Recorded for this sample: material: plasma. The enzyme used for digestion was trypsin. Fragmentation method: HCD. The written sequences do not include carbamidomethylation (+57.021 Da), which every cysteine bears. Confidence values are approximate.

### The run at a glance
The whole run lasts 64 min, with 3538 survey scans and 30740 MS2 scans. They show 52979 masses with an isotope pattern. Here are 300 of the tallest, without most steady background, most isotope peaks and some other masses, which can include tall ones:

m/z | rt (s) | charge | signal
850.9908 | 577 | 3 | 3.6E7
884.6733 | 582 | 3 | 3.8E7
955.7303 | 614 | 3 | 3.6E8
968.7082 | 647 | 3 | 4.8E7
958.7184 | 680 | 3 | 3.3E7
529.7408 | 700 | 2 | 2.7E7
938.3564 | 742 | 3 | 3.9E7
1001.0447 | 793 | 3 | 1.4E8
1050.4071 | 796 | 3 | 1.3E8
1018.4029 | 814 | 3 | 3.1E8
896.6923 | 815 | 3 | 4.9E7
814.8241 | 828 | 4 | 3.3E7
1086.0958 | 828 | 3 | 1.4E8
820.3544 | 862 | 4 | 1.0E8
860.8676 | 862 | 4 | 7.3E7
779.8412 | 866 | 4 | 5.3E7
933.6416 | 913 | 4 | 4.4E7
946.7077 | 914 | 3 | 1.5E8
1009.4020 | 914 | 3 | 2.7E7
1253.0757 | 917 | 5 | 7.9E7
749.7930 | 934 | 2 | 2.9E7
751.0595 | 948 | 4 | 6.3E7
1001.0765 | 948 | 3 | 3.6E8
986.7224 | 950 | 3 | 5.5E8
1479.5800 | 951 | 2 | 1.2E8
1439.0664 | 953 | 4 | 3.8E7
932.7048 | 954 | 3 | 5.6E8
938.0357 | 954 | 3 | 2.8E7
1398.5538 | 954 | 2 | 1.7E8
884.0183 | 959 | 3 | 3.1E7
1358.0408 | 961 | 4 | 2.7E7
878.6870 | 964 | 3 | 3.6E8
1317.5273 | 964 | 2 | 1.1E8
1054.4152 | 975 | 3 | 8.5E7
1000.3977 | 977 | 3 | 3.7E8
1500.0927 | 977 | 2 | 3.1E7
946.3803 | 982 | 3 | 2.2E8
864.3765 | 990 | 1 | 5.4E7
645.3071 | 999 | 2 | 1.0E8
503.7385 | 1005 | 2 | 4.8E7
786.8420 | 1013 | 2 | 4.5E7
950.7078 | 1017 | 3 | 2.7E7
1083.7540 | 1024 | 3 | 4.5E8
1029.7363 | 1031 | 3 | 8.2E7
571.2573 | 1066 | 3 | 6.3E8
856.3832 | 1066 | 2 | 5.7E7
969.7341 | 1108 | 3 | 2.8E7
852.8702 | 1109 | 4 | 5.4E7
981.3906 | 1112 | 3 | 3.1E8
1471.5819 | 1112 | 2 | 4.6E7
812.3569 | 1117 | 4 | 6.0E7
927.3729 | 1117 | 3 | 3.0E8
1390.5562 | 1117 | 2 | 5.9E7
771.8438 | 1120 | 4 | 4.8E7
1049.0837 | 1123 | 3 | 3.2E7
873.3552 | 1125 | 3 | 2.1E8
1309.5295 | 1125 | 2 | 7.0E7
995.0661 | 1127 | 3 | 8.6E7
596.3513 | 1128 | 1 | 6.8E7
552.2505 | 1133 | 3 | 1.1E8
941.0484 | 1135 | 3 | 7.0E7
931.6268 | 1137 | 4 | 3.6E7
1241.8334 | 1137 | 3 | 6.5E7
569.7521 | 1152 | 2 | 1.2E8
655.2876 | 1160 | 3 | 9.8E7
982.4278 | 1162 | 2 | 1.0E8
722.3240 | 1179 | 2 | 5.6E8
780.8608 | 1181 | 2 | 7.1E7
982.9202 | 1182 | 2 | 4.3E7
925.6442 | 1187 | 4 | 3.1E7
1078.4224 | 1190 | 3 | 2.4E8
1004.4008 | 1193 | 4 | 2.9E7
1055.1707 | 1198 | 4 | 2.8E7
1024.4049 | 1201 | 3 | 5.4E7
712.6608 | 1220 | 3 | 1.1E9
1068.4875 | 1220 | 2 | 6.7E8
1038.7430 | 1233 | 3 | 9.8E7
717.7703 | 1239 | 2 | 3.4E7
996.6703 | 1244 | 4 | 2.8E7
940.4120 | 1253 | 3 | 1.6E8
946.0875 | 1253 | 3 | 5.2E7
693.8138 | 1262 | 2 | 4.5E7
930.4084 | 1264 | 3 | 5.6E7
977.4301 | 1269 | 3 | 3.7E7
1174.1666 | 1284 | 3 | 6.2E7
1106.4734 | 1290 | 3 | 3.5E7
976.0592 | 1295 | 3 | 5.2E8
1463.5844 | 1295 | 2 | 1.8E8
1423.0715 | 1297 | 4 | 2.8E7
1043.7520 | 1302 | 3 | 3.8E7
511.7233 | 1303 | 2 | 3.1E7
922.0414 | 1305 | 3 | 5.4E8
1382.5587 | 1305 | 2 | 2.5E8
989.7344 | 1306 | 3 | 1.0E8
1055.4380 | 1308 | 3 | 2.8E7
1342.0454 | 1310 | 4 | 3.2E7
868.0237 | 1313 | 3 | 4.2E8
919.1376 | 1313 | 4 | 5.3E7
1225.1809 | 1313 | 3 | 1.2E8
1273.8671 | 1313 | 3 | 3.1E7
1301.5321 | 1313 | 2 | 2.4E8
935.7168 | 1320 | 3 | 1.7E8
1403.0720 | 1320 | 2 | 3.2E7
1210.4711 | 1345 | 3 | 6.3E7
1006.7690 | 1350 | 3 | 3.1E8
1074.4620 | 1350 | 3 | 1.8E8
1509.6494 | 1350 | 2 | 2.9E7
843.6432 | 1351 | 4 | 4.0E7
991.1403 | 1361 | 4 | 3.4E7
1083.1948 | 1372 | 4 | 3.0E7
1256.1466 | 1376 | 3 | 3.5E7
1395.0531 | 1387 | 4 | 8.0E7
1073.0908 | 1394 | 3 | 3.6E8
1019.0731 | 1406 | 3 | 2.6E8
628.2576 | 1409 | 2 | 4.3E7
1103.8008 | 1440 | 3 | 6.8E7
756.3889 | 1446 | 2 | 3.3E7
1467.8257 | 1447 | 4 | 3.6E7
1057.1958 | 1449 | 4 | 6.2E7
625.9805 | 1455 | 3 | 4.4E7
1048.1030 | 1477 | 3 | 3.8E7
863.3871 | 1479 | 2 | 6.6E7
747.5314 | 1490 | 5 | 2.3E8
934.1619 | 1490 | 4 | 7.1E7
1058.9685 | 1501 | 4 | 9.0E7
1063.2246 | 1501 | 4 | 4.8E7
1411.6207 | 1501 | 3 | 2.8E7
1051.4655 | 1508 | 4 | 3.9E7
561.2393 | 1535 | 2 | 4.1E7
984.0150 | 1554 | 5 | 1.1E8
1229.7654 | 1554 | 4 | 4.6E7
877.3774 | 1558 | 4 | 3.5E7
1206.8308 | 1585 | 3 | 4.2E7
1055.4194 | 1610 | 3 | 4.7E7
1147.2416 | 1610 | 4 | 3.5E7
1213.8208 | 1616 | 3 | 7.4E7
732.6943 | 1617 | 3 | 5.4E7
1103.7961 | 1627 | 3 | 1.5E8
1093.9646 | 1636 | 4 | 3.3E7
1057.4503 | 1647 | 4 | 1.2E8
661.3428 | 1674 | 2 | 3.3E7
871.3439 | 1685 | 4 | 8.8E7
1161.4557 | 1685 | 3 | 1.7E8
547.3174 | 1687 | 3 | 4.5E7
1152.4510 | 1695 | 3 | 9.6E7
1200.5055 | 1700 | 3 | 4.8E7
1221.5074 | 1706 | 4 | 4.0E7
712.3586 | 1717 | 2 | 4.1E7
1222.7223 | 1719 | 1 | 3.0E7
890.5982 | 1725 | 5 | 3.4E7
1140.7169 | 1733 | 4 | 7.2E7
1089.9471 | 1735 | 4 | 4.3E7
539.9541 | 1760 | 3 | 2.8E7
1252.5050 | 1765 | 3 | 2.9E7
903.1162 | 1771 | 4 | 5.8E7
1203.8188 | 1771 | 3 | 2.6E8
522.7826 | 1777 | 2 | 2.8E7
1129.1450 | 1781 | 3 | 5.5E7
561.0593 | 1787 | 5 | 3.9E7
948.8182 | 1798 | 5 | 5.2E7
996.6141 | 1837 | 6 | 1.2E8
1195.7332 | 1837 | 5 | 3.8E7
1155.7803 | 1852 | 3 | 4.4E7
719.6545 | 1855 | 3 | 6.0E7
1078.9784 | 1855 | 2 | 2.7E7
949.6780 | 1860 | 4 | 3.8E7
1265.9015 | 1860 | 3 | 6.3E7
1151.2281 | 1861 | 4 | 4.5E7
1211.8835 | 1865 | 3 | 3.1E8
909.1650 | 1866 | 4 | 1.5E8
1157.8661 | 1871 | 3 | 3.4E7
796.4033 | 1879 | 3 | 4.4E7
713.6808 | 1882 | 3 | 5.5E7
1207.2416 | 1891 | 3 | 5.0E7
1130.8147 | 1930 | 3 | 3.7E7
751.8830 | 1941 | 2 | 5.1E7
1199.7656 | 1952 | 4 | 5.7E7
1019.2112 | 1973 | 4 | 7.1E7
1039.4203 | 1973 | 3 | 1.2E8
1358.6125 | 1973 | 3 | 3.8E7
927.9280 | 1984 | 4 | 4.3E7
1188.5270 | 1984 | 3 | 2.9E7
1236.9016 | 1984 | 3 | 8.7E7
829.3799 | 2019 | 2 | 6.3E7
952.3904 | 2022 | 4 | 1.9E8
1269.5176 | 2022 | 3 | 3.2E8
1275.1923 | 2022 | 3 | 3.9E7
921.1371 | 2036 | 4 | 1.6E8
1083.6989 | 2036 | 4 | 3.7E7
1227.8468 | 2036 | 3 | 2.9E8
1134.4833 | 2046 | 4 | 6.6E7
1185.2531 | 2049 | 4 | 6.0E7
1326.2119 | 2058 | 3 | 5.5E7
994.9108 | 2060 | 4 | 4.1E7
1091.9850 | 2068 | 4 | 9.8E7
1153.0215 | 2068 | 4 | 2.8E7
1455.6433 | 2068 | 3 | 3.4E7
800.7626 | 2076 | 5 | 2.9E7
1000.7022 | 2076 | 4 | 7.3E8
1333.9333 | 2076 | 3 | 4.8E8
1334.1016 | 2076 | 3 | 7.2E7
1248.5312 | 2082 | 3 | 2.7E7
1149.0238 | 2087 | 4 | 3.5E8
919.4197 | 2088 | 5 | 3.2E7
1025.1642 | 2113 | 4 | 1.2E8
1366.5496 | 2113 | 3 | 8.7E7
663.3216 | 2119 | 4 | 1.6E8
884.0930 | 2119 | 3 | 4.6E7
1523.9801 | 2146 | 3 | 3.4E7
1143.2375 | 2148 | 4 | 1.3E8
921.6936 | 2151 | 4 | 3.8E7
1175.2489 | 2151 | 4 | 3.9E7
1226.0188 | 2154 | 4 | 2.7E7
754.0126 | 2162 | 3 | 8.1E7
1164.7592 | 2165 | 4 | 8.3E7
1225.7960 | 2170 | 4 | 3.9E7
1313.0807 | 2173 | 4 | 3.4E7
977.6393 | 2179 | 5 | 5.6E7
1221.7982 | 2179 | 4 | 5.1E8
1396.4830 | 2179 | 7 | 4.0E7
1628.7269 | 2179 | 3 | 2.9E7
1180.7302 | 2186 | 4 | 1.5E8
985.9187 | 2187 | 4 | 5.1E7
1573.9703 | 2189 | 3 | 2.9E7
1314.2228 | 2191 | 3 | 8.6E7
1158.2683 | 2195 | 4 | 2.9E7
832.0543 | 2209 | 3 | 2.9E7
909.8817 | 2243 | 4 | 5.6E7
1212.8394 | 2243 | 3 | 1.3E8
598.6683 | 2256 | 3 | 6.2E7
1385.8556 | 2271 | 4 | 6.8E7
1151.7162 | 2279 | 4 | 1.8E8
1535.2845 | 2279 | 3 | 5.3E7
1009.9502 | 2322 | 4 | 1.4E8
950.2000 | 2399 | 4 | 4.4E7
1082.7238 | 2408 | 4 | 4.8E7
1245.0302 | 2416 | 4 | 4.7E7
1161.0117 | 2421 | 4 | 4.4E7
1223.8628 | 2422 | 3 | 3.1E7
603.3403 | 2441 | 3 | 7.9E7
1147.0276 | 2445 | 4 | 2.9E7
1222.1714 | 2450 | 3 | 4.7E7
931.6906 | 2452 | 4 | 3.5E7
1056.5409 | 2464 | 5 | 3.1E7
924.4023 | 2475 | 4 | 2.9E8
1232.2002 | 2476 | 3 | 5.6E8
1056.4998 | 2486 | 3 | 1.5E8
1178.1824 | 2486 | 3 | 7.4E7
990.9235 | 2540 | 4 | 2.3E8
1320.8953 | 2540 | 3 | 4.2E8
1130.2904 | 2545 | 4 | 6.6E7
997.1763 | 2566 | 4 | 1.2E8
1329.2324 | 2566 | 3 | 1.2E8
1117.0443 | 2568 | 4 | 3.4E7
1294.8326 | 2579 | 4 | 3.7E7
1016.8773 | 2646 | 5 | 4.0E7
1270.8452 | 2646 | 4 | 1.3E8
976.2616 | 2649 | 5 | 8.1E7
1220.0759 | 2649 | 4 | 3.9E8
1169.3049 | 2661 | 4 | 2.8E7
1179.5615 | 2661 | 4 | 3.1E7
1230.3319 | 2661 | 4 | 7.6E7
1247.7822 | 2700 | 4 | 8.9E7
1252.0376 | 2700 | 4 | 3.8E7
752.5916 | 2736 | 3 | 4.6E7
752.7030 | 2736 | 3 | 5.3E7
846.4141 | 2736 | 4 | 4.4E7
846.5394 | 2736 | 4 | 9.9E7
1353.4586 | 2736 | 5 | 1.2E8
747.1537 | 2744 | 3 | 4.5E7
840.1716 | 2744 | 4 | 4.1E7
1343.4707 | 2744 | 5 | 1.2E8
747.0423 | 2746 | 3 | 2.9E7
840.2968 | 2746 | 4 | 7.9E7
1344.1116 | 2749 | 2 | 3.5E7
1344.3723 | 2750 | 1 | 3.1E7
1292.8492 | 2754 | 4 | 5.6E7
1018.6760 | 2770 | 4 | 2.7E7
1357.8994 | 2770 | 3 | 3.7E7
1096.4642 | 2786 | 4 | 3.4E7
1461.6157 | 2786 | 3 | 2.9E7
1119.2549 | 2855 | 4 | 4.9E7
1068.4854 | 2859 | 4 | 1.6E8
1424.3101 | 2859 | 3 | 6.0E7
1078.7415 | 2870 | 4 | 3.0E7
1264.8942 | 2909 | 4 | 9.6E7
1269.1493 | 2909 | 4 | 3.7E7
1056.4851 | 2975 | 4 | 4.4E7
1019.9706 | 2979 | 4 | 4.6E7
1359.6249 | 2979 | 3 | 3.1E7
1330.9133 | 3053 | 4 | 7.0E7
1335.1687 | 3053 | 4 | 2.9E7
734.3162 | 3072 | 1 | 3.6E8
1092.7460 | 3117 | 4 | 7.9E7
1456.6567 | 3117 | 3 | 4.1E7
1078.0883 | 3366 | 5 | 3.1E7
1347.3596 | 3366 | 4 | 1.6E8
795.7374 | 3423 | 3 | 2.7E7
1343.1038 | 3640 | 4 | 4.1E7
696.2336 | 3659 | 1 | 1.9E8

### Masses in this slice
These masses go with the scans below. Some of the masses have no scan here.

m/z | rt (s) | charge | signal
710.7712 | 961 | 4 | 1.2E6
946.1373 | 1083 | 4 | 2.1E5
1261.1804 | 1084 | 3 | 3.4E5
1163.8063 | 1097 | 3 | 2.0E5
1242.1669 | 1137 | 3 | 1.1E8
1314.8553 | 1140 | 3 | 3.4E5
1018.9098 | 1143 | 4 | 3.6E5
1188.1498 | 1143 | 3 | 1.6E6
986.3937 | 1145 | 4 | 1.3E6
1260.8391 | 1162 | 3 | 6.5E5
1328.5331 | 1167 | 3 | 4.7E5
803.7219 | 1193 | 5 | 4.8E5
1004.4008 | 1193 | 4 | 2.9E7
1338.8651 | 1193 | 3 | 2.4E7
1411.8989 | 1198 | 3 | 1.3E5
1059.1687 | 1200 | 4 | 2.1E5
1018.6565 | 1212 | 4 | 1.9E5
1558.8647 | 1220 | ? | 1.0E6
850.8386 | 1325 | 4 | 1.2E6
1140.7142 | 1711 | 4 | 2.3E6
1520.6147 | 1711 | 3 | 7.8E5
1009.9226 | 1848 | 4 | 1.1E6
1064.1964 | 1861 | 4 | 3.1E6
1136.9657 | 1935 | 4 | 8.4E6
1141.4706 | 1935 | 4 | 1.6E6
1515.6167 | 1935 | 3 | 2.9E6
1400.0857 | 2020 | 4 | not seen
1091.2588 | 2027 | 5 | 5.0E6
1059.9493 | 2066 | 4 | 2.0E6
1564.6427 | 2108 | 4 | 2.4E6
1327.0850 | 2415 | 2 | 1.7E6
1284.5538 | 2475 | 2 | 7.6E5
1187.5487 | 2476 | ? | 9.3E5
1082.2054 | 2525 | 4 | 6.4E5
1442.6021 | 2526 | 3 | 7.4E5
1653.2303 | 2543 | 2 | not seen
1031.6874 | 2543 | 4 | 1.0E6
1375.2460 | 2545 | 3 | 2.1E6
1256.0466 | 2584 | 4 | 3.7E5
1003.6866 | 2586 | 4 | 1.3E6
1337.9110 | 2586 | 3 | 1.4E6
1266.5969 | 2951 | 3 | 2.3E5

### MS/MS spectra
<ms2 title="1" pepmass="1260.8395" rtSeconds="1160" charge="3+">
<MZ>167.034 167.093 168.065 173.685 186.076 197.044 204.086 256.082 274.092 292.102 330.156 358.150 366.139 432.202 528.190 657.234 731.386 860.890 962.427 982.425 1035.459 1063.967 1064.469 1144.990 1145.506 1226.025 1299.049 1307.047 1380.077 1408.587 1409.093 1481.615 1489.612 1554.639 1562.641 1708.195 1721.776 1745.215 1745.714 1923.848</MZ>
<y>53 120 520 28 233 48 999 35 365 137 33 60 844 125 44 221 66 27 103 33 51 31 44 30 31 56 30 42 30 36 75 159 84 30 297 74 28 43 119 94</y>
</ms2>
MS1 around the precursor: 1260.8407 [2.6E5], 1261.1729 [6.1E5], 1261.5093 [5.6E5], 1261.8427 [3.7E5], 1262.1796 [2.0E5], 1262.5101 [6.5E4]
Ions assigned: nothing assigned
Best match: none found

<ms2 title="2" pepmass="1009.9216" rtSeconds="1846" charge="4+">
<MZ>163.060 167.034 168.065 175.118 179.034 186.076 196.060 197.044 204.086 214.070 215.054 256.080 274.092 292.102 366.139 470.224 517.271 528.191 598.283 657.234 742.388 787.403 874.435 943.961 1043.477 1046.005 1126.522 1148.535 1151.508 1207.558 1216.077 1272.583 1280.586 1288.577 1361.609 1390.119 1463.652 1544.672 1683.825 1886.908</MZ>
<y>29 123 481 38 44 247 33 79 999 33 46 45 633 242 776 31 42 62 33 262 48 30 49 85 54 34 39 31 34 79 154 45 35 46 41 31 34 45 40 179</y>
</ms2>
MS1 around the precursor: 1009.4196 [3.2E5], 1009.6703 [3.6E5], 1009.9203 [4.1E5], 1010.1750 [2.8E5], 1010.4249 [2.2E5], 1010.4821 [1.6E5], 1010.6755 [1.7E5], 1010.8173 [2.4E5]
Ions assigned: y1 +R 175.118, y5 742.388, y8 +GED 1043.477, y10 +TQ 1272.583, HexNAc-2H2O oxonium 168.065, HexNAc-H2O oxonium 186.076, HexNAc oxonium 204.086, NeuAc-H2O oxonium 274.092, NeuAc oxonium 292.102, HexHexNAc oxonium 366.139, Hex2HexNAc oxonium 528.191, HexHexNAcNeuAc oxonium 657.234, Y1++ 943.961, Y3++ 1126.522, Y4++ 1207.558, Y5++ 1288.577, Y0 1683.825, Y1 1886.908
Best match: LAN(HexNAc4Hex5Fuc1NeuAc2)LTQGEDQYYLR at M+2
Posterior probability: 0.90

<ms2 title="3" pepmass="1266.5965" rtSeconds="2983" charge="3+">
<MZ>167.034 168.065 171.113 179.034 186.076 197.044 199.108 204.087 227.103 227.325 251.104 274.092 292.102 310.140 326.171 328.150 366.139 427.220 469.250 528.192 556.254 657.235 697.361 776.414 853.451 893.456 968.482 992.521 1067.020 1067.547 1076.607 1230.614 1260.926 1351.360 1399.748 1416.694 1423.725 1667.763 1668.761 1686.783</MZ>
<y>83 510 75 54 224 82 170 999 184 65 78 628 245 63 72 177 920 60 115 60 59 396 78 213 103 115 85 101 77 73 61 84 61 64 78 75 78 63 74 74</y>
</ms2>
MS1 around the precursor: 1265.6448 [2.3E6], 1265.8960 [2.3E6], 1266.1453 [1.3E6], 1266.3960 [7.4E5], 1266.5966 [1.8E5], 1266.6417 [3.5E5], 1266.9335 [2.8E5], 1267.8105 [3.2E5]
Ions assigned: y4 469.250, y6 +EV 697.361, y8 +GV 853.451, y9 +D 968.482, y10 +V 1067.547, y11 +Y 1230.614, y12 +W 1416.694, b2 +TP 199.108, b3 +E 328.150, b4 +V 427.220, b15 1667.763, b3-H2O 310.140, a2 171.113, prec-NH3+++ 1260.926, b15 isotope 1668.761
Best match: TPEVTCVVVDVSHEDPEVQFNWYVDGVEVHNAK
Posterior probability: 0.90

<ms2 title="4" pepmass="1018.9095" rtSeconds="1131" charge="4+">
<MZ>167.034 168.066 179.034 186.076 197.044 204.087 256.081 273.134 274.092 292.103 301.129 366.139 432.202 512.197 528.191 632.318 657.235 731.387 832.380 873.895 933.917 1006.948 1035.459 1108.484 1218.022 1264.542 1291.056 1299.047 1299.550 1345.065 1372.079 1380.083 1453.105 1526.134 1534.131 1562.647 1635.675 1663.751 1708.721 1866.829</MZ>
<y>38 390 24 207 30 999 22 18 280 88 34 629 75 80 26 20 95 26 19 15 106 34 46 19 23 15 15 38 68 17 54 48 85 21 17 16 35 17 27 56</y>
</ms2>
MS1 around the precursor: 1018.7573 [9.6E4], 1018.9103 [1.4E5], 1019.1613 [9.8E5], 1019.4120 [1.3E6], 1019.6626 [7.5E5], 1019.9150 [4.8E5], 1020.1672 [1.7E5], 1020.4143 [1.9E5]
Ions assigned: y3 +PCR 432.202, y5 +TV 632.318, y6 +V 731.387, b2 +HY 301.129, a2 273.134, HexNAc-2H2O oxonium 168.066, HexNAc-H2O oxonium 186.076, HexNAc oxonium 204.087, NeuAc-H2O oxonium 274.092, NeuAc oxonium 292.103, HexHexNAc oxonium 366.139, HexHexNAcFuc oxonium 512.197, Hex2HexNAc oxonium 528.191, HexHexNAcNeuAc oxonium 657.235, Y0++ 832.380, Y1++ 933.917, Y1+Fuc++ 1006.948, Y2++ 1035.459, Y2+Fuc++ 1108.484, Y0 1663.751, Y1 1866.829
Best match: HYTNSSQDVTVPCR with an N-glycan of about 2409 Da, composition not settled
Posterior probability: 0.90

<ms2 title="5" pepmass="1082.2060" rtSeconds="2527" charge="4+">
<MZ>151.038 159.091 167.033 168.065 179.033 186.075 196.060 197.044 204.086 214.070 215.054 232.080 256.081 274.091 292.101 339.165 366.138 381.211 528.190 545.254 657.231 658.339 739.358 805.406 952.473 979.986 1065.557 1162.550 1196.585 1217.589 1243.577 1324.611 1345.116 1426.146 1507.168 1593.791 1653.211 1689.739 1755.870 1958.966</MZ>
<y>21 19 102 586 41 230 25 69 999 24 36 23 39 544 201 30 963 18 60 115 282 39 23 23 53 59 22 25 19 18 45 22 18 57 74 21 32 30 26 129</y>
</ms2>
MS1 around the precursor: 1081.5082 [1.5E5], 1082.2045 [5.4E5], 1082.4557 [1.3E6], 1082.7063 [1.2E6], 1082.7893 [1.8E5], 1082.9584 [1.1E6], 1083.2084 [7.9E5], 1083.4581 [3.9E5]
Ions assigned: y5 545.254, y6 +L 658.339, y7 +F 805.406, y8 +F 952.473, y9 +I 1065.557, HexNAc-2H2O oxonium 168.065, HexNAc-H2O oxonium 186.075, HexNAc oxonium 204.086, NeuAc-H2O oxonium 274.091, NeuAc oxonium 292.101, HexHexNAc oxonium 366.138, Hex2HexNAc oxonium 528.190, HexHexNAcNeuAc oxonium 657.231, Y1++ 979.986, Y3++ 1162.550, Y4++ 1243.577, Y5++ 1324.611, Y1 1958.966
Best match: YLGN(HexNAc5Hex6NeuAc2)ATAIFFLPDEGK
Posterior probability: 0.90

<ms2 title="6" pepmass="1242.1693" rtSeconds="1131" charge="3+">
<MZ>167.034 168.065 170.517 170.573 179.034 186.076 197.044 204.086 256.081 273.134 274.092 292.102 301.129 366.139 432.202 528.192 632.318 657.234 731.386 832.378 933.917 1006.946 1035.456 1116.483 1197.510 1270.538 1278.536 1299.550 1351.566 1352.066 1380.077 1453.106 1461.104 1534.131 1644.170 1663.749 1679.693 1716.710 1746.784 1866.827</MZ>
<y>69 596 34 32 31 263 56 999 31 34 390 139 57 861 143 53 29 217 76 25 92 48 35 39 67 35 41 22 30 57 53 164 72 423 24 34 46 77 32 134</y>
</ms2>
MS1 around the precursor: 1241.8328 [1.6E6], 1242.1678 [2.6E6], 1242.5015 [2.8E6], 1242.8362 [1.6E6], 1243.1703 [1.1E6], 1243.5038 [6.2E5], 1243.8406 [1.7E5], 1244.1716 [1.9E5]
Ions assigned: y3 +PCR 432.202, y5 +TV 632.318, y6 +V 731.386, b2 +HY 301.129, a2 273.134, HexNAc-2H2O oxonium 168.065, HexNAc-H2O oxonium 186.076, HexNAc oxonium 204.086, NeuAc-H2O oxonium 274.092, NeuAc oxonium 292.102, HexHexNAc oxonium 366.139, Hex2HexNAc oxonium 528.192, HexHexNAcNeuAc oxonium 657.234, Y0++ 832.378, Y1++ 933.917, Y1+Fuc++ 1006.946, Y2++ 1035.456, Y3++ 1116.483, Y4++ 1197.510, Y5++ 1278.536, Y0 1663.749, Y1 1866.827
Best match: HYTN(HexNAc4Hex5Fuc1NeuAc1)SSQDVTVPCR at M+1
Posterior probability: 0.90

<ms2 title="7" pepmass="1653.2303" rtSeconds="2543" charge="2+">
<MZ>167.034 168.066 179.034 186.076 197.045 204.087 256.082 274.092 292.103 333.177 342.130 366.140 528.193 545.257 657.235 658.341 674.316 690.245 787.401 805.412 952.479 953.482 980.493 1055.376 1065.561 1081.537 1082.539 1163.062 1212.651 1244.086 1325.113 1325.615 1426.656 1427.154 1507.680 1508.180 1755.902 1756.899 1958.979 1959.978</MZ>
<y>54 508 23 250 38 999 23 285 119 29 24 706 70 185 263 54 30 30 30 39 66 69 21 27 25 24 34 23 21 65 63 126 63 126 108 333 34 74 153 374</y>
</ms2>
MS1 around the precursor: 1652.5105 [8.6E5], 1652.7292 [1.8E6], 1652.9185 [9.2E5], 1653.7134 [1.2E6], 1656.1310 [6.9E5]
Ions assigned: y3 +EGK 333.177, y5 +PD 545.257, y6 +L 658.341, y7 +F 805.412, y8 +F 952.479, y9 +I 1065.561, b7-NH3 674.316, b8-NH3 787.401, b10-NH3 1081.537, HexNAc-2H2O oxonium 168.066, HexNAc-H2O oxonium 186.076, HexNAc oxonium 204.087, NeuAc-H2O oxonium 274.092, NeuAc oxonium 292.103, HexHexNAc oxonium 366.140, Hex2HexNAc oxonium 528.193, HexHexNAcNeuAc oxonium 657.235, Y0 1755.902, Y1 1958.979, int. PDE 342.130, y8 isotope 953.482, b10-NH3 isotope 1082.539, Y0 isotope 1756.899, Y1 isotope 1959.978
Best match: YLGN(HexNAc3Hex4NeuAc1)ATAIFFLPDEGK at M+1
Posterior probability: 0.90

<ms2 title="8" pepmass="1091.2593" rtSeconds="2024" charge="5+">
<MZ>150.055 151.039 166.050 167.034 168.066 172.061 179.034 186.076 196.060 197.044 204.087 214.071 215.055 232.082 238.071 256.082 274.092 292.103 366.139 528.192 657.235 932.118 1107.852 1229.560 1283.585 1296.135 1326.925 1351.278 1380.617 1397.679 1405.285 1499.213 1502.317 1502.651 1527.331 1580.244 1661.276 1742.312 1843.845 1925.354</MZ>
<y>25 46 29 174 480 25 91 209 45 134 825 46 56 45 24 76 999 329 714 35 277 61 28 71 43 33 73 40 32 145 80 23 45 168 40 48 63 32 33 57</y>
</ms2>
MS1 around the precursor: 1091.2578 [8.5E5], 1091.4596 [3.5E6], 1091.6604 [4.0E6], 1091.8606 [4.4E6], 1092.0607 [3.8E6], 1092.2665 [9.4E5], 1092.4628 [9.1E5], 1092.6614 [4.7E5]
Ions assigned: nothing assigned
Best match: no peptide assigned

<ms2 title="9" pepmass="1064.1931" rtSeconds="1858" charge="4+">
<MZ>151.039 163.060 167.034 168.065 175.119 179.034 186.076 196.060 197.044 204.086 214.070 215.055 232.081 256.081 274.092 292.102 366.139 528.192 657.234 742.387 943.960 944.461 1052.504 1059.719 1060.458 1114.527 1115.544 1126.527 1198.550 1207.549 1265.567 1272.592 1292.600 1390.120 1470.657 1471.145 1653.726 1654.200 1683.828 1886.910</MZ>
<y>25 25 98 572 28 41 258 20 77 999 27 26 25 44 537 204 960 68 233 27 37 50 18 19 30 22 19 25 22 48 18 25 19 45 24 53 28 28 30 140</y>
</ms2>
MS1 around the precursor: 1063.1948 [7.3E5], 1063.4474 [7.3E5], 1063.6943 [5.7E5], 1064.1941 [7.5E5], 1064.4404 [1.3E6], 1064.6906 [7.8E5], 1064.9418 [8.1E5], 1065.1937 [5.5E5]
Ions assigned: y1 +R 175.119, y5 742.387, y10 1272.592, b10-H2O 1052.504, HexNAc-2H2O oxonium 168.065, HexNAc-H2O oxonium 186.076, HexNAc oxonium 204.086, NeuAc-H2O oxonium 274.092, NeuAc oxonium 292.102, HexHexNAc oxonium 366.139, Hex2HexNAc oxonium 528.192, HexHexNAcNeuAc oxonium 657.234, Y1++ 943.960, Y3++ 1126.527, Y4++ 1207.549, Y0 1683.828, Y1 1886.910, Y1++ isotope 944.461
Best match: LAN(HexNAc5Hex6NeuAc2)LTQGEDQYYLR
Posterior probability: 0.90

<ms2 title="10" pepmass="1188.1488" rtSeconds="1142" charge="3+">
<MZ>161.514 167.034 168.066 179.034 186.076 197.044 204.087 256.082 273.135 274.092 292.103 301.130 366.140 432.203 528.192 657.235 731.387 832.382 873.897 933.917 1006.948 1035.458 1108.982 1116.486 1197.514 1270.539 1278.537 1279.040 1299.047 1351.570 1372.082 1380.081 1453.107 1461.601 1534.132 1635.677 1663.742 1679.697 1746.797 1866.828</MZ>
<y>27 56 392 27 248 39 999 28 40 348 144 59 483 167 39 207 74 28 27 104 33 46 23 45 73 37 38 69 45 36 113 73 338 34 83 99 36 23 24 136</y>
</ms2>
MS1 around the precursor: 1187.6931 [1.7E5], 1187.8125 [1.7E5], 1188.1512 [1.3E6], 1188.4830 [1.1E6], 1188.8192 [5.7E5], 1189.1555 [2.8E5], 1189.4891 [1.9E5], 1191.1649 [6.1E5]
Ions assigned: y3 +PCR 432.203, y6 +VTV 731.387, b2 +HY 301.130, a2 273.135, HexNAc-2H2O oxonium 168.066, HexNAc-H2O oxonium 186.076, HexNAc oxonium 204.087, NeuAc-H2O oxonium 274.092, NeuAc oxonium 292.103, HexHexNAc oxonium 366.140, Hex2HexNAc oxonium 528.192, HexHexNAcNeuAc oxonium 657.235, Y0++ 832.382, Y1++ 933.917, Y1+Fuc++ 1006.948, Y2++ 1035.458, Y3++ 1116.486, Y4++ 1197.514, Y5++ 1278.537, Y0 1663.742, Y1 1866.828, Y5++ isotope 1279.040
Best match: HYTN(HexNAc4Hex4Fuc1NeuAc1)SSQDVTVPCR at M+1
Posterior probability: 0.90

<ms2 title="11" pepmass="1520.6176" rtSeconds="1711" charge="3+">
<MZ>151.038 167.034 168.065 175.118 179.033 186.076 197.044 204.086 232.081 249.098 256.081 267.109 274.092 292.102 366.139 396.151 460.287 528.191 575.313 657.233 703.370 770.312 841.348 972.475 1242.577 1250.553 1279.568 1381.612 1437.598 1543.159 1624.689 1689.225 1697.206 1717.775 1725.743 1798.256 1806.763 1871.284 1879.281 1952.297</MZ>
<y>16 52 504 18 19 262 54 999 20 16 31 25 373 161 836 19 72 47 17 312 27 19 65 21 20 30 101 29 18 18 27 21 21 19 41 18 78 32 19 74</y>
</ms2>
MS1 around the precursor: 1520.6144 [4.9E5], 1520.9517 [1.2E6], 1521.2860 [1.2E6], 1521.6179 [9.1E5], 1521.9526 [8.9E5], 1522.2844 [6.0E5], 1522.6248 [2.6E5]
Ions assigned: b2 +EH 267.109, b3 +E 396.151, b6 +TCL 770.312, b7 +A 841.348, b2-H2O 249.098, HexNAc-2H2O oxonium 168.065, HexNAc-H2O oxonium 186.076, HexNAc oxonium 204.086, NeuAc-H2O oxonium 274.092, NeuAc oxonium 292.102, HexHexNAc oxonium 366.139, Hex2HexNAc oxonium 528.191, HexHexNAcNeuAc oxonium 657.233, Y1++ 1279.568, Y4++ 1543.159
Best match: EHETCLAPELYNGNYSTTQK carrying about 2205 Da of N-glycan of unsettled composition
Posterior probability: 0.90

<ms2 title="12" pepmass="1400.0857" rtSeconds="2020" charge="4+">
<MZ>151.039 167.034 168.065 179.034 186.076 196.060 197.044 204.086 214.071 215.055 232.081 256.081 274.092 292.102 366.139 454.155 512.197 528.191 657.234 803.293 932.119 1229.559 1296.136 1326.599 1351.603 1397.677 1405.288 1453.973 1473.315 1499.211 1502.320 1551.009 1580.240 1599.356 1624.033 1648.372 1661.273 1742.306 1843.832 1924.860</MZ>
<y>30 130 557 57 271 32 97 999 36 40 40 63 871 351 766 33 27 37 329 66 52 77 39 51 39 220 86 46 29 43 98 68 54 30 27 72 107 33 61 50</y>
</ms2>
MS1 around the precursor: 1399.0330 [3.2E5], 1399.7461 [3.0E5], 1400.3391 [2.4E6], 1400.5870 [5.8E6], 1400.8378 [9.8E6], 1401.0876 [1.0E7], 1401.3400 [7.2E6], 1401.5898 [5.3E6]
Ions assigned: nothing assigned
Best match: no peptide assigned

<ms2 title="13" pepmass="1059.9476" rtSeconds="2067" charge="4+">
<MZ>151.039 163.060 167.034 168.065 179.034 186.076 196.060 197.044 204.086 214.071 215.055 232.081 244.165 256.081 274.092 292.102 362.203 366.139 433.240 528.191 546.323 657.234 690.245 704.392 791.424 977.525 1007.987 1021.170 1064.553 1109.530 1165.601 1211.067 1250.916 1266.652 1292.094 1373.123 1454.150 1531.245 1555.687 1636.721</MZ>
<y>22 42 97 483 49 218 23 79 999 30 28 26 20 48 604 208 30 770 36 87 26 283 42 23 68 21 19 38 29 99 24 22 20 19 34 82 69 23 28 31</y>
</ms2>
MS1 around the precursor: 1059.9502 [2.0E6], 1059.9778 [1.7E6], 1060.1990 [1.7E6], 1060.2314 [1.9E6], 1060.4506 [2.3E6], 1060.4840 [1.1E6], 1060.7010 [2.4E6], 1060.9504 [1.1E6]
Ions assigned: y3 +NTK 362.203, y4 +A 433.240, y5 +L 546.323, y7 +SA 704.392, y8 +S 791.424, y10 +SV 977.525, y11 +S 1064.553, y12 +T 1165.601, y13 +T 1266.652, HexNAc-2H2O oxonium 168.065, HexNAc-H2O oxonium 186.076, HexNAc oxonium 204.086, NeuAc-H2O oxonium 274.092, NeuAc oxonium 292.102, HexHexNAc oxonium 366.139, Hex2HexNAc oxonium 528.191, HexHexNAcNeuAc oxonium 657.234, Y0++ 1007.987, Y1++ 1109.530, Y2++ 1211.067, Y3++ 1292.094, Y4++ 1373.123, Y5++ 1454.150
Best match: VIDFNCTTSSVSSALANTK plus an N-glycan near 2222 Da; its composition is open
Posterior probability: 0.90

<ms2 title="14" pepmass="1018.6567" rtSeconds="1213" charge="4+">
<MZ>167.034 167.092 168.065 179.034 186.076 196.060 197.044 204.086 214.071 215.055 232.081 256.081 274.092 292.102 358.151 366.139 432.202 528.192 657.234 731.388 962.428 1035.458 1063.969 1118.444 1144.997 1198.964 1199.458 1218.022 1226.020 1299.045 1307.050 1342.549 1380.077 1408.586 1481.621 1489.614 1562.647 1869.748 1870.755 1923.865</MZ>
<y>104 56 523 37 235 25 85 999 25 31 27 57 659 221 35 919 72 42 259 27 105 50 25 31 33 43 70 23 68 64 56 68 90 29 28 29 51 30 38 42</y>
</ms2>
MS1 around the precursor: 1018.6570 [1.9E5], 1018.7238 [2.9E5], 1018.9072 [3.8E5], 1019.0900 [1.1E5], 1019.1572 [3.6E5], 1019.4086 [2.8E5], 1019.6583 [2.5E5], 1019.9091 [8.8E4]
Ions assigned: nothing assigned
Best match: no peptide assigned

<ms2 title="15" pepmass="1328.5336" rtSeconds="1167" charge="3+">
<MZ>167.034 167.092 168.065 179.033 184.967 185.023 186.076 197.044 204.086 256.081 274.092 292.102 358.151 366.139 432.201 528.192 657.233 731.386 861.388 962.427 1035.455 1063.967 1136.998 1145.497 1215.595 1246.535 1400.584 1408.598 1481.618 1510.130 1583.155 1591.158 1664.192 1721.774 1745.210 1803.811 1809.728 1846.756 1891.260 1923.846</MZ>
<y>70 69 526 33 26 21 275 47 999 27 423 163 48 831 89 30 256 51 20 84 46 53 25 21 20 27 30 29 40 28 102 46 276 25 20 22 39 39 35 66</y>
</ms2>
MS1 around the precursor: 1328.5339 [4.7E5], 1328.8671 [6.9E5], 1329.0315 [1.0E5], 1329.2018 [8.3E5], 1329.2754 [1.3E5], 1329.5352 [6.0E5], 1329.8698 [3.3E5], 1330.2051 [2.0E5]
Ions assigned: nothing assigned
Best match: unknown

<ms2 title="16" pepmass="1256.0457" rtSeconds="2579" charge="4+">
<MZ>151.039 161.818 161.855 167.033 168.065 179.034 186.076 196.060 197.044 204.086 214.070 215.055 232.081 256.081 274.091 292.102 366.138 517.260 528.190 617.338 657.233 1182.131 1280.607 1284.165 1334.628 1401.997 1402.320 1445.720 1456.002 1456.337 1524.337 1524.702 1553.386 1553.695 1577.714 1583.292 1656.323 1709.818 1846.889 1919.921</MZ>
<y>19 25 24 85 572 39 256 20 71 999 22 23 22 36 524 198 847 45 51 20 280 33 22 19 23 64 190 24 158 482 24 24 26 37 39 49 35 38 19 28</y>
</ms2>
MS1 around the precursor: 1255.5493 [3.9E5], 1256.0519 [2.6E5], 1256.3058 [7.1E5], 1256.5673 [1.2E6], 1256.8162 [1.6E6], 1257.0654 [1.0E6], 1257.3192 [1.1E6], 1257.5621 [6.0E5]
Ions assigned: nothing assigned
Best match: unassigned

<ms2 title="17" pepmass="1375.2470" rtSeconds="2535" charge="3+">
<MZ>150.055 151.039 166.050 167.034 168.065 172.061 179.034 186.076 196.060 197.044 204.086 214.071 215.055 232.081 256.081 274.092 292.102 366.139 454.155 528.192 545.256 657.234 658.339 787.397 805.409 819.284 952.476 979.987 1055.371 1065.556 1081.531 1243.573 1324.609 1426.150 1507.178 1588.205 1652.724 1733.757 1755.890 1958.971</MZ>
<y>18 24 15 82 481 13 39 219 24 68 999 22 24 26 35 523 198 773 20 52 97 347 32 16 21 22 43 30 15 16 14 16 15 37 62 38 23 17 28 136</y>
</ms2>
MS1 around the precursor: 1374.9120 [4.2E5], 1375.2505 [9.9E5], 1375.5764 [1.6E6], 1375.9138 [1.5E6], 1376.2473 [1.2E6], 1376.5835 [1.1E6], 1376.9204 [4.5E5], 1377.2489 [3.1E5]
Ions assigned: y5 545.256, y6 +L 658.339, y7 +F 805.409, y8 +F 952.476, y9 +I 1065.556, b8-NH3 787.397, b10-NH3 1081.531, HexNAc-2H2O oxonium 168.065, HexNAc-H2O oxonium 186.076, HexNAc oxonium 204.086, NeuAc-H2O oxonium 274.092, NeuAc oxonium 292.102, HexHexNAc oxonium 366.139, Hex2HexNAc oxonium 528.192, HexHexNAcNeuAc oxonium 657.234, Y1++ 979.987, Y4++ 1243.573, Y5++ 1324.609, Y0 1755.890, Y1 1958.971
Best match: YLGN(HexNAc4Hex6NeuAc2)ATAIFFLPDEGK at M+1
Posterior probability: 0.90

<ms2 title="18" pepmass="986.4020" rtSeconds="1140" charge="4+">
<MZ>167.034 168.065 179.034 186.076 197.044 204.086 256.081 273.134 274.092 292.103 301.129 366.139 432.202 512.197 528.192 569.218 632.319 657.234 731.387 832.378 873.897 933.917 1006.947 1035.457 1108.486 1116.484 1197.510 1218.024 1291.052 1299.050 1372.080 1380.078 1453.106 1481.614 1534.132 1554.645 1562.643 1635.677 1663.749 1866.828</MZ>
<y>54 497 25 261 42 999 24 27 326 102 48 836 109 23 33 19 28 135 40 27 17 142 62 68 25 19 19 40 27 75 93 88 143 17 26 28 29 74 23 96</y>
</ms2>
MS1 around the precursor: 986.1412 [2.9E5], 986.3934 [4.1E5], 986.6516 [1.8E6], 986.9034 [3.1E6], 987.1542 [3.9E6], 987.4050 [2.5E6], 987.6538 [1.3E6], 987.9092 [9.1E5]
Ions assigned: y3 +PCR 432.202, y5 +TV 632.319, y6 +V 731.387, b2 +HY 301.129, a2 273.134, HexNAc-2H2O oxonium 168.065, HexNAc-H2O oxonium 186.076, HexNAc oxonium 204.086, NeuAc-H2O oxonium 274.092, NeuAc oxonium 292.103, HexHexNAc oxonium 366.139, Hex2HexNAc oxonium 528.192, HexHexNAcNeuAc oxonium 657.234, Y0++ 832.378, Y1++ 933.917, Y2++ 1035.457, Y3++ 1116.484, Y4++ 1197.510, Y0 1663.749, Y1 1866.828
Best match: HYTNSSQDVTVPCR with an N-glycan of about 2279 Da, composition not settled
Posterior probability: 0.90

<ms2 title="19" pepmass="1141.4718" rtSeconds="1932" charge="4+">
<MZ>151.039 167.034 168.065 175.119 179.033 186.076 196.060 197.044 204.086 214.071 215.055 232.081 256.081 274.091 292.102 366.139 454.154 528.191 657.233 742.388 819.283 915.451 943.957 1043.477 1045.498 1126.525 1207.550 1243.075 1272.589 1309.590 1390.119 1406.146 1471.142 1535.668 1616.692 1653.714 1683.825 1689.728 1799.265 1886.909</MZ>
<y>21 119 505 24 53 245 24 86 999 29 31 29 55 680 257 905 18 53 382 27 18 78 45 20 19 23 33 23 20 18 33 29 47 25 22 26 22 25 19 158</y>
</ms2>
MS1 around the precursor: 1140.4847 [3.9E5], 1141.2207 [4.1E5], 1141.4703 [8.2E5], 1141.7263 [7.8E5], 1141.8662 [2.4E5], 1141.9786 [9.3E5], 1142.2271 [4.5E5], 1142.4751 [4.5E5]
Ions assigned: y1 +R 175.119, y5 742.388, y8 +GED 1043.477, y10 +TQ 1272.589, HexNAc-2H2O oxonium 168.065, HexNAc-H2O oxonium 186.076, HexNAc oxonium 204.086, NeuAc-H2O oxonium 274.091, NeuAc oxonium 292.102, HexHexNAc oxonium 366.139, Hex2HexNAc oxonium 528.191, HexHexNAcNeuAc oxonium 657.233, Y1++ 943.957, Y2++ 1045.498, Y3++ 1126.525, Y4++ 1207.550, Y0 1683.825, Y1 1886.909
Best match: LANLTQGEDQYYLR carrying about 2879 Da of N-glycan of unsettled composition
Posterior probability: 0.90

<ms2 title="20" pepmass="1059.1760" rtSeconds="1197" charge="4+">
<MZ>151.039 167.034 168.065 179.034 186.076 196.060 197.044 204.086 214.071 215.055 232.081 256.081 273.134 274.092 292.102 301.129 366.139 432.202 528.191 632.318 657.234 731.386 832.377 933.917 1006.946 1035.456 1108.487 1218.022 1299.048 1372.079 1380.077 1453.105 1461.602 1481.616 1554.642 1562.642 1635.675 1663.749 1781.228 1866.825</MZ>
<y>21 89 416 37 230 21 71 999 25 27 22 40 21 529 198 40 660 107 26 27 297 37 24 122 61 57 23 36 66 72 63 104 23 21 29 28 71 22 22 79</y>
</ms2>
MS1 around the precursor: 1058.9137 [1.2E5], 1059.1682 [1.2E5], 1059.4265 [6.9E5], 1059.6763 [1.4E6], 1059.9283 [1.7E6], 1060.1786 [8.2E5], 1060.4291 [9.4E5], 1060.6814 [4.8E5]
Ions assigned: y3 +PCR 432.202, y5 +TV 632.318, y6 +V 731.386, b2 +HY 301.129, a2 273.134, HexNAc-2H2O oxonium 168.065, HexNAc-H2O oxonium 186.076, HexNAc oxonium 204.086, NeuAc-H2O oxonium 274.092, NeuAc oxonium 292.102, HexHexNAc oxonium 366.139, Hex2HexNAc oxonium 528.191, HexHexNAcNeuAc oxonium 657.234, Y0++ 832.377, Y1++ 933.917, Y2++ 1035.456, Y0 1663.749, Y1 1866.825
Best match: HYTNSSQDVTVPCR plus an N-glycan near 2570 Da; its composition is open
Posterior probability: 0.90

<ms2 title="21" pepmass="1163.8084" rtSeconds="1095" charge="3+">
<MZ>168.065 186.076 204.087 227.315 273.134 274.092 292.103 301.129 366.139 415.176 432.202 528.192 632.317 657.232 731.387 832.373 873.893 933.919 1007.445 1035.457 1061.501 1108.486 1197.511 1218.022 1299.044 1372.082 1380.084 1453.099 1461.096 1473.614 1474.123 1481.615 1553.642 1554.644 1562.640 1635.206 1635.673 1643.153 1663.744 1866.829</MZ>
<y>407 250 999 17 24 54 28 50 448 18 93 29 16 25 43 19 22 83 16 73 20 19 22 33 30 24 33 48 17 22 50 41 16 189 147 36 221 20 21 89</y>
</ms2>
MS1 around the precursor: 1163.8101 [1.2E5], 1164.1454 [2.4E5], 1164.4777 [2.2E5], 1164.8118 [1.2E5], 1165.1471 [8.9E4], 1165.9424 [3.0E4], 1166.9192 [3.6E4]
Ions assigned: y3 +PCR 432.202, y5 +TV 632.317, y6 +V 731.387, y9 +SQD 1061.501, b2 +HY 301.129, y3-NH3 415.176, a2 273.134, HexNAc-2H2O oxonium 168.065, HexNAc-H2O oxonium 186.076, HexNAc oxonium 204.087, HexHexNAc oxonium 366.139, Hex2HexNAc oxonium 528.192, Y0++ 832.373, Y1++ 933.919, Y2++ 1035.457, Y4++ 1197.511, Y0 1663.744, Y1 1866.829
Best match: HYTNSSQDVTVPCR carrying about 1826 Da of N-glycan of unsettled composition
Posterior probability: 0.90

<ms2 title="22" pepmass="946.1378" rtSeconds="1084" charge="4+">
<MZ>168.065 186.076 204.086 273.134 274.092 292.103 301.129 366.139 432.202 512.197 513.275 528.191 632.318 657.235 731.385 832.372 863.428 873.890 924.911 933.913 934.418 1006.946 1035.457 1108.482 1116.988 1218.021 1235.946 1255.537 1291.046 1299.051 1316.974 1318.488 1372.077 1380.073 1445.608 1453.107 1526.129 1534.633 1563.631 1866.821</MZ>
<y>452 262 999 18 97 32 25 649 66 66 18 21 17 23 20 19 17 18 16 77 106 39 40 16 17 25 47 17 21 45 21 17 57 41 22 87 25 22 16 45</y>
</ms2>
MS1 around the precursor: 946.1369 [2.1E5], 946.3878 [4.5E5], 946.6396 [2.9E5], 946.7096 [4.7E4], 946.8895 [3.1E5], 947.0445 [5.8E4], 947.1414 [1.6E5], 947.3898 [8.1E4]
Ions assigned: y3 +PCR 432.202, y5 +TV 632.318, y6 +V 731.385, b2 +HY 301.129, a2 273.134, HexNAc-2H2O oxonium 168.065, HexNAc-H2O oxonium 186.076, HexNAc oxonium 204.086, HexHexNAc oxonium 366.139, HexHexNAcFuc oxonium 512.197, Hex2HexNAc oxonium 528.191, Y0++ 832.372, Y1++ 933.913, Y1+Fuc++ 1006.946, Y2++ 1035.457, Y2+Fuc++ 1108.482, Y1 1866.821, Y1++ isotope 934.418
Best match: HYTNSSQDVTVPCR carrying about 2118 Da of N-glycan of unsettled composition
Posterior probability: 0.90

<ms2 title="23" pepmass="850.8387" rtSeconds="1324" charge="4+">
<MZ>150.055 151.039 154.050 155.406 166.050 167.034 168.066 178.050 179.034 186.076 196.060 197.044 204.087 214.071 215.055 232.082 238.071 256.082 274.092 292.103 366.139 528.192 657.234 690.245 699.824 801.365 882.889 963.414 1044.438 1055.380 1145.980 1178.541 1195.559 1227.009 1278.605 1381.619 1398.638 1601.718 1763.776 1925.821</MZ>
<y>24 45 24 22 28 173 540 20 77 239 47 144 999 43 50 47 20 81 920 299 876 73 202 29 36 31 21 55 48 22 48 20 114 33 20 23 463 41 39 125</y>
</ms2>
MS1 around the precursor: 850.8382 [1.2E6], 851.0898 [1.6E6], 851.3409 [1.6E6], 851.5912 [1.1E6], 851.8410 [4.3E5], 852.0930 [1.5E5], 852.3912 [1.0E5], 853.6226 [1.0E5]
Ions assigned: nothing assigned
Best match: not identified

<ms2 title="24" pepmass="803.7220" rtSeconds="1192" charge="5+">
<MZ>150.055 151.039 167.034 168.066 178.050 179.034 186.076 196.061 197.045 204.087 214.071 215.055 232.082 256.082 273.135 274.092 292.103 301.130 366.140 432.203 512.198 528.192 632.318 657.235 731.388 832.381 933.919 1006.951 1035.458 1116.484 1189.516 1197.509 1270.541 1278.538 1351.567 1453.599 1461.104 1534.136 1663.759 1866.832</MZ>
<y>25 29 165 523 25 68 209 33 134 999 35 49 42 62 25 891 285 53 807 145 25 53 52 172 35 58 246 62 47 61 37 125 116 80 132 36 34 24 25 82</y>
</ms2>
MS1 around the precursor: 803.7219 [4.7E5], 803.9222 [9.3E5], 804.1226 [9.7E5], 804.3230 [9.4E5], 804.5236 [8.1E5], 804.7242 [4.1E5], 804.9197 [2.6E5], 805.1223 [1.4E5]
Ions assigned: y3 +PCR 432.203, y5 +TV 632.318, y6 +V 731.388, b2 +HY 301.130, a2 273.135, HexNAc-2H2O oxonium 168.066, HexNAc-H2O oxonium 186.076, HexNAc oxonium 204.087, NeuAc-H2O oxonium 274.092, NeuAc oxonium 292.103, HexHexNAc oxonium 366.140, HexHexNAcFuc oxonium 512.198, Hex2HexNAc oxonium 528.192, HexHexNAcNeuAc oxonium 657.235, Y0++ 832.381, Y1++ 933.919, Y1+Fuc++ 1006.951, Y2++ 1035.458, Y3++ 1116.484, Y4++ 1197.509, Y5++ 1278.538, Y0 1663.759, Y1 1866.832
Best match: HYTN(HexNAc4Hex5Fuc1NeuAc2)SSQDVTVPCR
Posterior probability: 0.90

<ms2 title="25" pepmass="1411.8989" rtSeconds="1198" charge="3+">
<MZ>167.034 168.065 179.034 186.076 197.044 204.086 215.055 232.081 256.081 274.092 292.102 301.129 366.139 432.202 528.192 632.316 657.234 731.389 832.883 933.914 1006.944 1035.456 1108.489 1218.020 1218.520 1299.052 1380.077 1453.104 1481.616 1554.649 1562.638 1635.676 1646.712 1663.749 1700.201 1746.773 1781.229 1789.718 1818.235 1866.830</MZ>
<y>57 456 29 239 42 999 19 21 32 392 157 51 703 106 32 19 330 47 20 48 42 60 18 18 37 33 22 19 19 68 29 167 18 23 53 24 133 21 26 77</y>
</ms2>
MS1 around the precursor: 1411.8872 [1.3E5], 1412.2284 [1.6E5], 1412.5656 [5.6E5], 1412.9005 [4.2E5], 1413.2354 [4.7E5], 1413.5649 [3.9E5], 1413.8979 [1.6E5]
Ions assigned: y3 +PCR 432.202, y5 +TV 632.316, y6 +V 731.389, b2 +HY 301.129, HexNAc-2H2O oxonium 168.065, HexNAc-H2O oxonium 186.076, HexNAc oxonium 204.086, NeuAc-H2O oxonium 274.092, NeuAc oxonium 292.102, HexHexNAc oxonium 366.139, Hex2HexNAc oxonium 528.192, HexHexNAcNeuAc oxonium 657.234, Y1++ 933.914, Y2++ 1035.456, Y0 1663.749, Y1 1866.830
Best match: HYTNSSQDVTVPCR carrying about 2570 Da of N-glycan of unsettled composition
Posterior probability: 0.90

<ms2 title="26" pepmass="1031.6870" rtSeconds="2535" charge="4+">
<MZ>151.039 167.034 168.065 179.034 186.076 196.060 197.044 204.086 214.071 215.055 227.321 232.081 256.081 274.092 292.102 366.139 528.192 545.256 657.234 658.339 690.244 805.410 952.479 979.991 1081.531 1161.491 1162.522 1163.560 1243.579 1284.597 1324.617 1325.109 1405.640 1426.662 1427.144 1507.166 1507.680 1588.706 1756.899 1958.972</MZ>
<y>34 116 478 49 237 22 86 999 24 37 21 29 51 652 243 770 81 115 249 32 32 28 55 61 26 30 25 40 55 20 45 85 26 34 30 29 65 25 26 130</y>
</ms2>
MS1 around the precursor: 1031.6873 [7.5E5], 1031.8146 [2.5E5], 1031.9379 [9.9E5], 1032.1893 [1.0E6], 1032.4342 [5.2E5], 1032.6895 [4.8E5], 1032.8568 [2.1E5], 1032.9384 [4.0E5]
Ions assigned: y5 545.256, y6 +L 658.339, y7 +F 805.410, y8 +F 952.479, b10-NH3 1081.531, HexNAc-2H2O oxonium 168.065, HexNAc-H2O oxonium 186.076, HexNAc oxonium 204.086, NeuAc-H2O oxonium 274.092, NeuAc oxonium 292.102, HexHexNAc oxonium 366.139, Hex2HexNAc oxonium 528.192, HexHexNAcNeuAc oxonium 657.234, Y1++ 979.991, Y4++ 1243.579, Y5++ 1324.617, Y1 1958.972, Y5++ isotope 1325.109
Best match: YLGN(HexNAc4Hex6NeuAc2)ATAIFFLPDEGK at M+1
Posterior probability: 0.90

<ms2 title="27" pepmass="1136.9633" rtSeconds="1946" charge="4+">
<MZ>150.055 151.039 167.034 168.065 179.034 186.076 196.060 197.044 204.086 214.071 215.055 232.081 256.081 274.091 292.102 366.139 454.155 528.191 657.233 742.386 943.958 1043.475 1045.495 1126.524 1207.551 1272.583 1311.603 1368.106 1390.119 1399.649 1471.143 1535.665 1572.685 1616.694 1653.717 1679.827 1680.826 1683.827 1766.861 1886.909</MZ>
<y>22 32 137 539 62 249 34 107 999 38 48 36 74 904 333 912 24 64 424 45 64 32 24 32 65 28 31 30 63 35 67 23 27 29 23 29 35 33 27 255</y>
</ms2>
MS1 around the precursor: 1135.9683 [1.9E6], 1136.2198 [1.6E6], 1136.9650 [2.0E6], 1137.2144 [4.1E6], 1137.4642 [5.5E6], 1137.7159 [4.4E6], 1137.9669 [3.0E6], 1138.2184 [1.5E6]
Ions assigned: y5 742.386, y8 +GED 1043.475, y10 +TQ 1272.583, HexNAc-2H2O oxonium 168.065, HexNAc-H2O oxonium 186.076, HexNAc oxonium 204.086, NeuAc-H2O oxonium 274.091, NeuAc oxonium 292.102, HexHexNAc oxonium 366.139, Hex2HexNAc oxonium 528.191, HexHexNAcNeuAc oxonium 657.233, Y1++ 943.958, Y2++ 1045.495, Y3++ 1126.524, Y4++ 1207.551, Y0 1683.827, Y1 1886.909
Best match: LAN(HexNAc5Hex6NeuAc3)LTQGEDQYYLR
Posterior probability: 0.90

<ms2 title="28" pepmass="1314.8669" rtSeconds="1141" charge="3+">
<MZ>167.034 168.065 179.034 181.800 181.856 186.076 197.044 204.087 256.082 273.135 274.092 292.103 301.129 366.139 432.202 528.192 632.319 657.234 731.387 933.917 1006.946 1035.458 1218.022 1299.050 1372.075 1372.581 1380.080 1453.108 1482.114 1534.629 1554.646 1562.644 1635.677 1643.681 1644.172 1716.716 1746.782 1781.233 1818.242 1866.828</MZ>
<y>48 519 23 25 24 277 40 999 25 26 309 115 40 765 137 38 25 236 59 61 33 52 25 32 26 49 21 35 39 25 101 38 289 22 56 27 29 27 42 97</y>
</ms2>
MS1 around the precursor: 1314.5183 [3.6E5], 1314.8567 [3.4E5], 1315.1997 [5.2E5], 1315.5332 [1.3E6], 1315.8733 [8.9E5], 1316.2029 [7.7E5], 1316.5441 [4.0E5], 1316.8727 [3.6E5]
Ions assigned: y3 +PCR 432.202, y5 +TV 632.319, y6 +V 731.387, b2 +HY 301.129, a2 273.135, HexNAc-2H2O oxonium 168.065, HexNAc-H2O oxonium 186.076, HexNAc oxonium 204.087, NeuAc-H2O oxonium 274.092, NeuAc oxonium 292.103, HexHexNAc oxonium 366.139, Hex2HexNAc oxonium 528.192, HexHexNAcNeuAc oxonium 657.234, Y1++ 933.917, Y2++ 1035.458, Y1 1866.828
Best match: HYTNSSQDVTVPCR, glycosylated (about 2279 Da of glycan, composition uncertain)
Posterior probability: 0.90

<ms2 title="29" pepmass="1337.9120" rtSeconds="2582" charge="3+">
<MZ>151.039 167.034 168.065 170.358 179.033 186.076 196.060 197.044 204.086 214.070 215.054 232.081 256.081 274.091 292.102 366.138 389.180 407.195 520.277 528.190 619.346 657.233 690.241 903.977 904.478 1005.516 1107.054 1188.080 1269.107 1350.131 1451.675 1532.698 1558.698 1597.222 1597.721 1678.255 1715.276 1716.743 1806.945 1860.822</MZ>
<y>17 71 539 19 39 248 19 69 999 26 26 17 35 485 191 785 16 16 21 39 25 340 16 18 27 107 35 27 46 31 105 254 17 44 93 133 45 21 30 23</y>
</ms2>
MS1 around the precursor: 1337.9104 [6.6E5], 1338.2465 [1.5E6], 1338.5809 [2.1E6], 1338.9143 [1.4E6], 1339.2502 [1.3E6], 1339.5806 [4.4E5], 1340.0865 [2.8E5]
Ions assigned: y3 +MEK 407.195, y4 +L 520.277, y5 +V 619.346, y3-H2O 389.180, HexNAc-2H2O oxonium 168.065, HexNAc-H2O oxonium 186.076, HexNAc oxonium 204.086, NeuAc-H2O oxonium 274.091, NeuAc oxonium 292.102, HexHexNAc oxonium 366.138, Hex2HexNAc oxonium 528.190, HexHexNAcNeuAc oxonium 657.233, Y0++ 903.977, Y1++ 1005.516, Y2++ 1107.054, Y3++ 1188.080, Y4++ 1269.107, Y5++ 1350.131, Y0 1806.945, Y0++ isotope 904.478
Best match: LPYQGN(HexNAc4Hex5NeuAc2)ATMLVVLMEK
Posterior probability: 0.90

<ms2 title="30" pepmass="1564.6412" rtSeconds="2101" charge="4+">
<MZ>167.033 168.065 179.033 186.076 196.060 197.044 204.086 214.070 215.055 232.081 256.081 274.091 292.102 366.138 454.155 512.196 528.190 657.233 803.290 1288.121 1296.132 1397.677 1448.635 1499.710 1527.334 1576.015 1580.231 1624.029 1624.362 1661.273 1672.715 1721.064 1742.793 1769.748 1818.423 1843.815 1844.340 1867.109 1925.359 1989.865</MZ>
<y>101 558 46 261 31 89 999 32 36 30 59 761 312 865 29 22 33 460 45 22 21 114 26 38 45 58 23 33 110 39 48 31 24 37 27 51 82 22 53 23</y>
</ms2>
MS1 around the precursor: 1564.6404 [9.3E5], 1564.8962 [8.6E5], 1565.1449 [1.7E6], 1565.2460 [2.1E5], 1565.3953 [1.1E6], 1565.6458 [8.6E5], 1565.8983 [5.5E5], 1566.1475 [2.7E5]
Ions assigned: nothing assigned
Best match: no confident match

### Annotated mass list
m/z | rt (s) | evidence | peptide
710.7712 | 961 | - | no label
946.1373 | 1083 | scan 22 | HYTNSSQDVTVPCR, glycosylated (about 2118 Da of glycan, composition uncertain)
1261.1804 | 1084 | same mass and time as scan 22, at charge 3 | HYTNSSQDVTVPCR, glycosylated (about 2118 Da of glycan, composition uncertain)
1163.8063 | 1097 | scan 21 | HYTNSSQDVTVPCR, glycosylated (about 1826 Da of glycan, composition uncertain)
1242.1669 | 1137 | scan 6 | HYTN(HexNAc4Hex5Fuc1NeuAc1)SSQDVTVPCR at M+1
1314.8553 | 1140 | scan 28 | HYTNSSQDVTVPCR, glycosylated (about 2279 Da of glycan, composition uncertain)
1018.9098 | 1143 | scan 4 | HYTNSSQDVTVPCR with an N-glycan of about 2409 Da, composition not settled
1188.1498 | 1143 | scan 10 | HYTN(HexNAc4Hex4Fuc1NeuAc1)SSQDVTVPCR at M+1
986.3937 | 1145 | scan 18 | HYTNSSQDVTVPCR carrying about 2279 Da of N-glycan of unsettled composition
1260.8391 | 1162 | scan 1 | no label
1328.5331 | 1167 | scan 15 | no label
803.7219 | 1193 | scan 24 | HYTN(HexNAc4Hex5Fuc1NeuAc2)SSQDVTVPCR
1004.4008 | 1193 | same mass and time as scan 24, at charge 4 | HYTN(HexNAc4Hex5Fuc1NeuAc2)SSQDVTVPCR
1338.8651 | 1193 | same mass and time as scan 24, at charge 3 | HYTN(HexNAc4Hex5Fuc1NeuAc2)SSQDVTVPCR
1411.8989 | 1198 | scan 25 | HYTNSSQDVTVPCR carrying about 2570 Da of N-glycan of unsettled composition
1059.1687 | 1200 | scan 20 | HYTNSSQDVTVPCR with an N-glycan of about 2570 Da, composition not settled
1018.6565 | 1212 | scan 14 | no label
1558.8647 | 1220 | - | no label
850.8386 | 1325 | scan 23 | no label
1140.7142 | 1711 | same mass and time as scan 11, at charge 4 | EHETCLAPELYNGNYSTTQK, glycosylated (about 2205 Da of glycan, composition uncertain)
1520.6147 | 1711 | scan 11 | EHETCLAPELYNGNYSTTQK with an N-glycan of about 2205 Da, composition not settled
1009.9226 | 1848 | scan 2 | LAN(HexNAc4Hex5Fuc1NeuAc2)LTQGEDQYYLR at M+2
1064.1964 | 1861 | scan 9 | LAN(HexNAc5Hex6NeuAc2)LTQGEDQYYLR
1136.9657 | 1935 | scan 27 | LAN(HexNAc5Hex6NeuAc3)LTQGEDQYYLR
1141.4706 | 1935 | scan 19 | LANLTQGEDQYYLR carrying about 2879 Da of N-glycan of unsettled composition
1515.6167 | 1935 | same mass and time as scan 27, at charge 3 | LAN(HexNAc5Hex6NeuAc3)LTQGEDQYYLR
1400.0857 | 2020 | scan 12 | no label
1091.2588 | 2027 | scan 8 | no label
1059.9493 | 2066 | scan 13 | VIDFNCTTSSVSSALANTK, glycosylated (about 2222 Da of glycan, composition uncertain)
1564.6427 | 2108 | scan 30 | no label
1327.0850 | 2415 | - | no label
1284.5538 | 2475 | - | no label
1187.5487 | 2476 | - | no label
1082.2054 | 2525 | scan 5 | YLGN(HexNAc5Hex6NeuAc2)ATAIFFLPDEGK
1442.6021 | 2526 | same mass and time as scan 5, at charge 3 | YLGN(HexNAc5Hex6NeuAc2)ATAIFFLPDEGK
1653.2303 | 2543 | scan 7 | YLGN(HexNAc3Hex4NeuAc1)ATAIFFLPDEGK at M+1
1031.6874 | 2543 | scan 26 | YLGN(HexNAc4Hex6NeuAc2)ATAIFFLPDEGK at M+1
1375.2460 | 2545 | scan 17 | YLGN(HexNAc4Hex6NeuAc2)ATAIFFLPDEGK at M+1
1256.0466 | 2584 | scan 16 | no label
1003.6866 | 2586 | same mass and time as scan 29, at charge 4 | LPYQGN(HexNAc4Hex5NeuAc2)ATMLVVLMEK
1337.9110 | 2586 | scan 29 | LPYQGN(HexNAc4Hex5NeuAc2)ATMLVVLMEK
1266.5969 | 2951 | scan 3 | TPEVTCVVVDVSHEDPEVQFNWYVDGVEVHNAK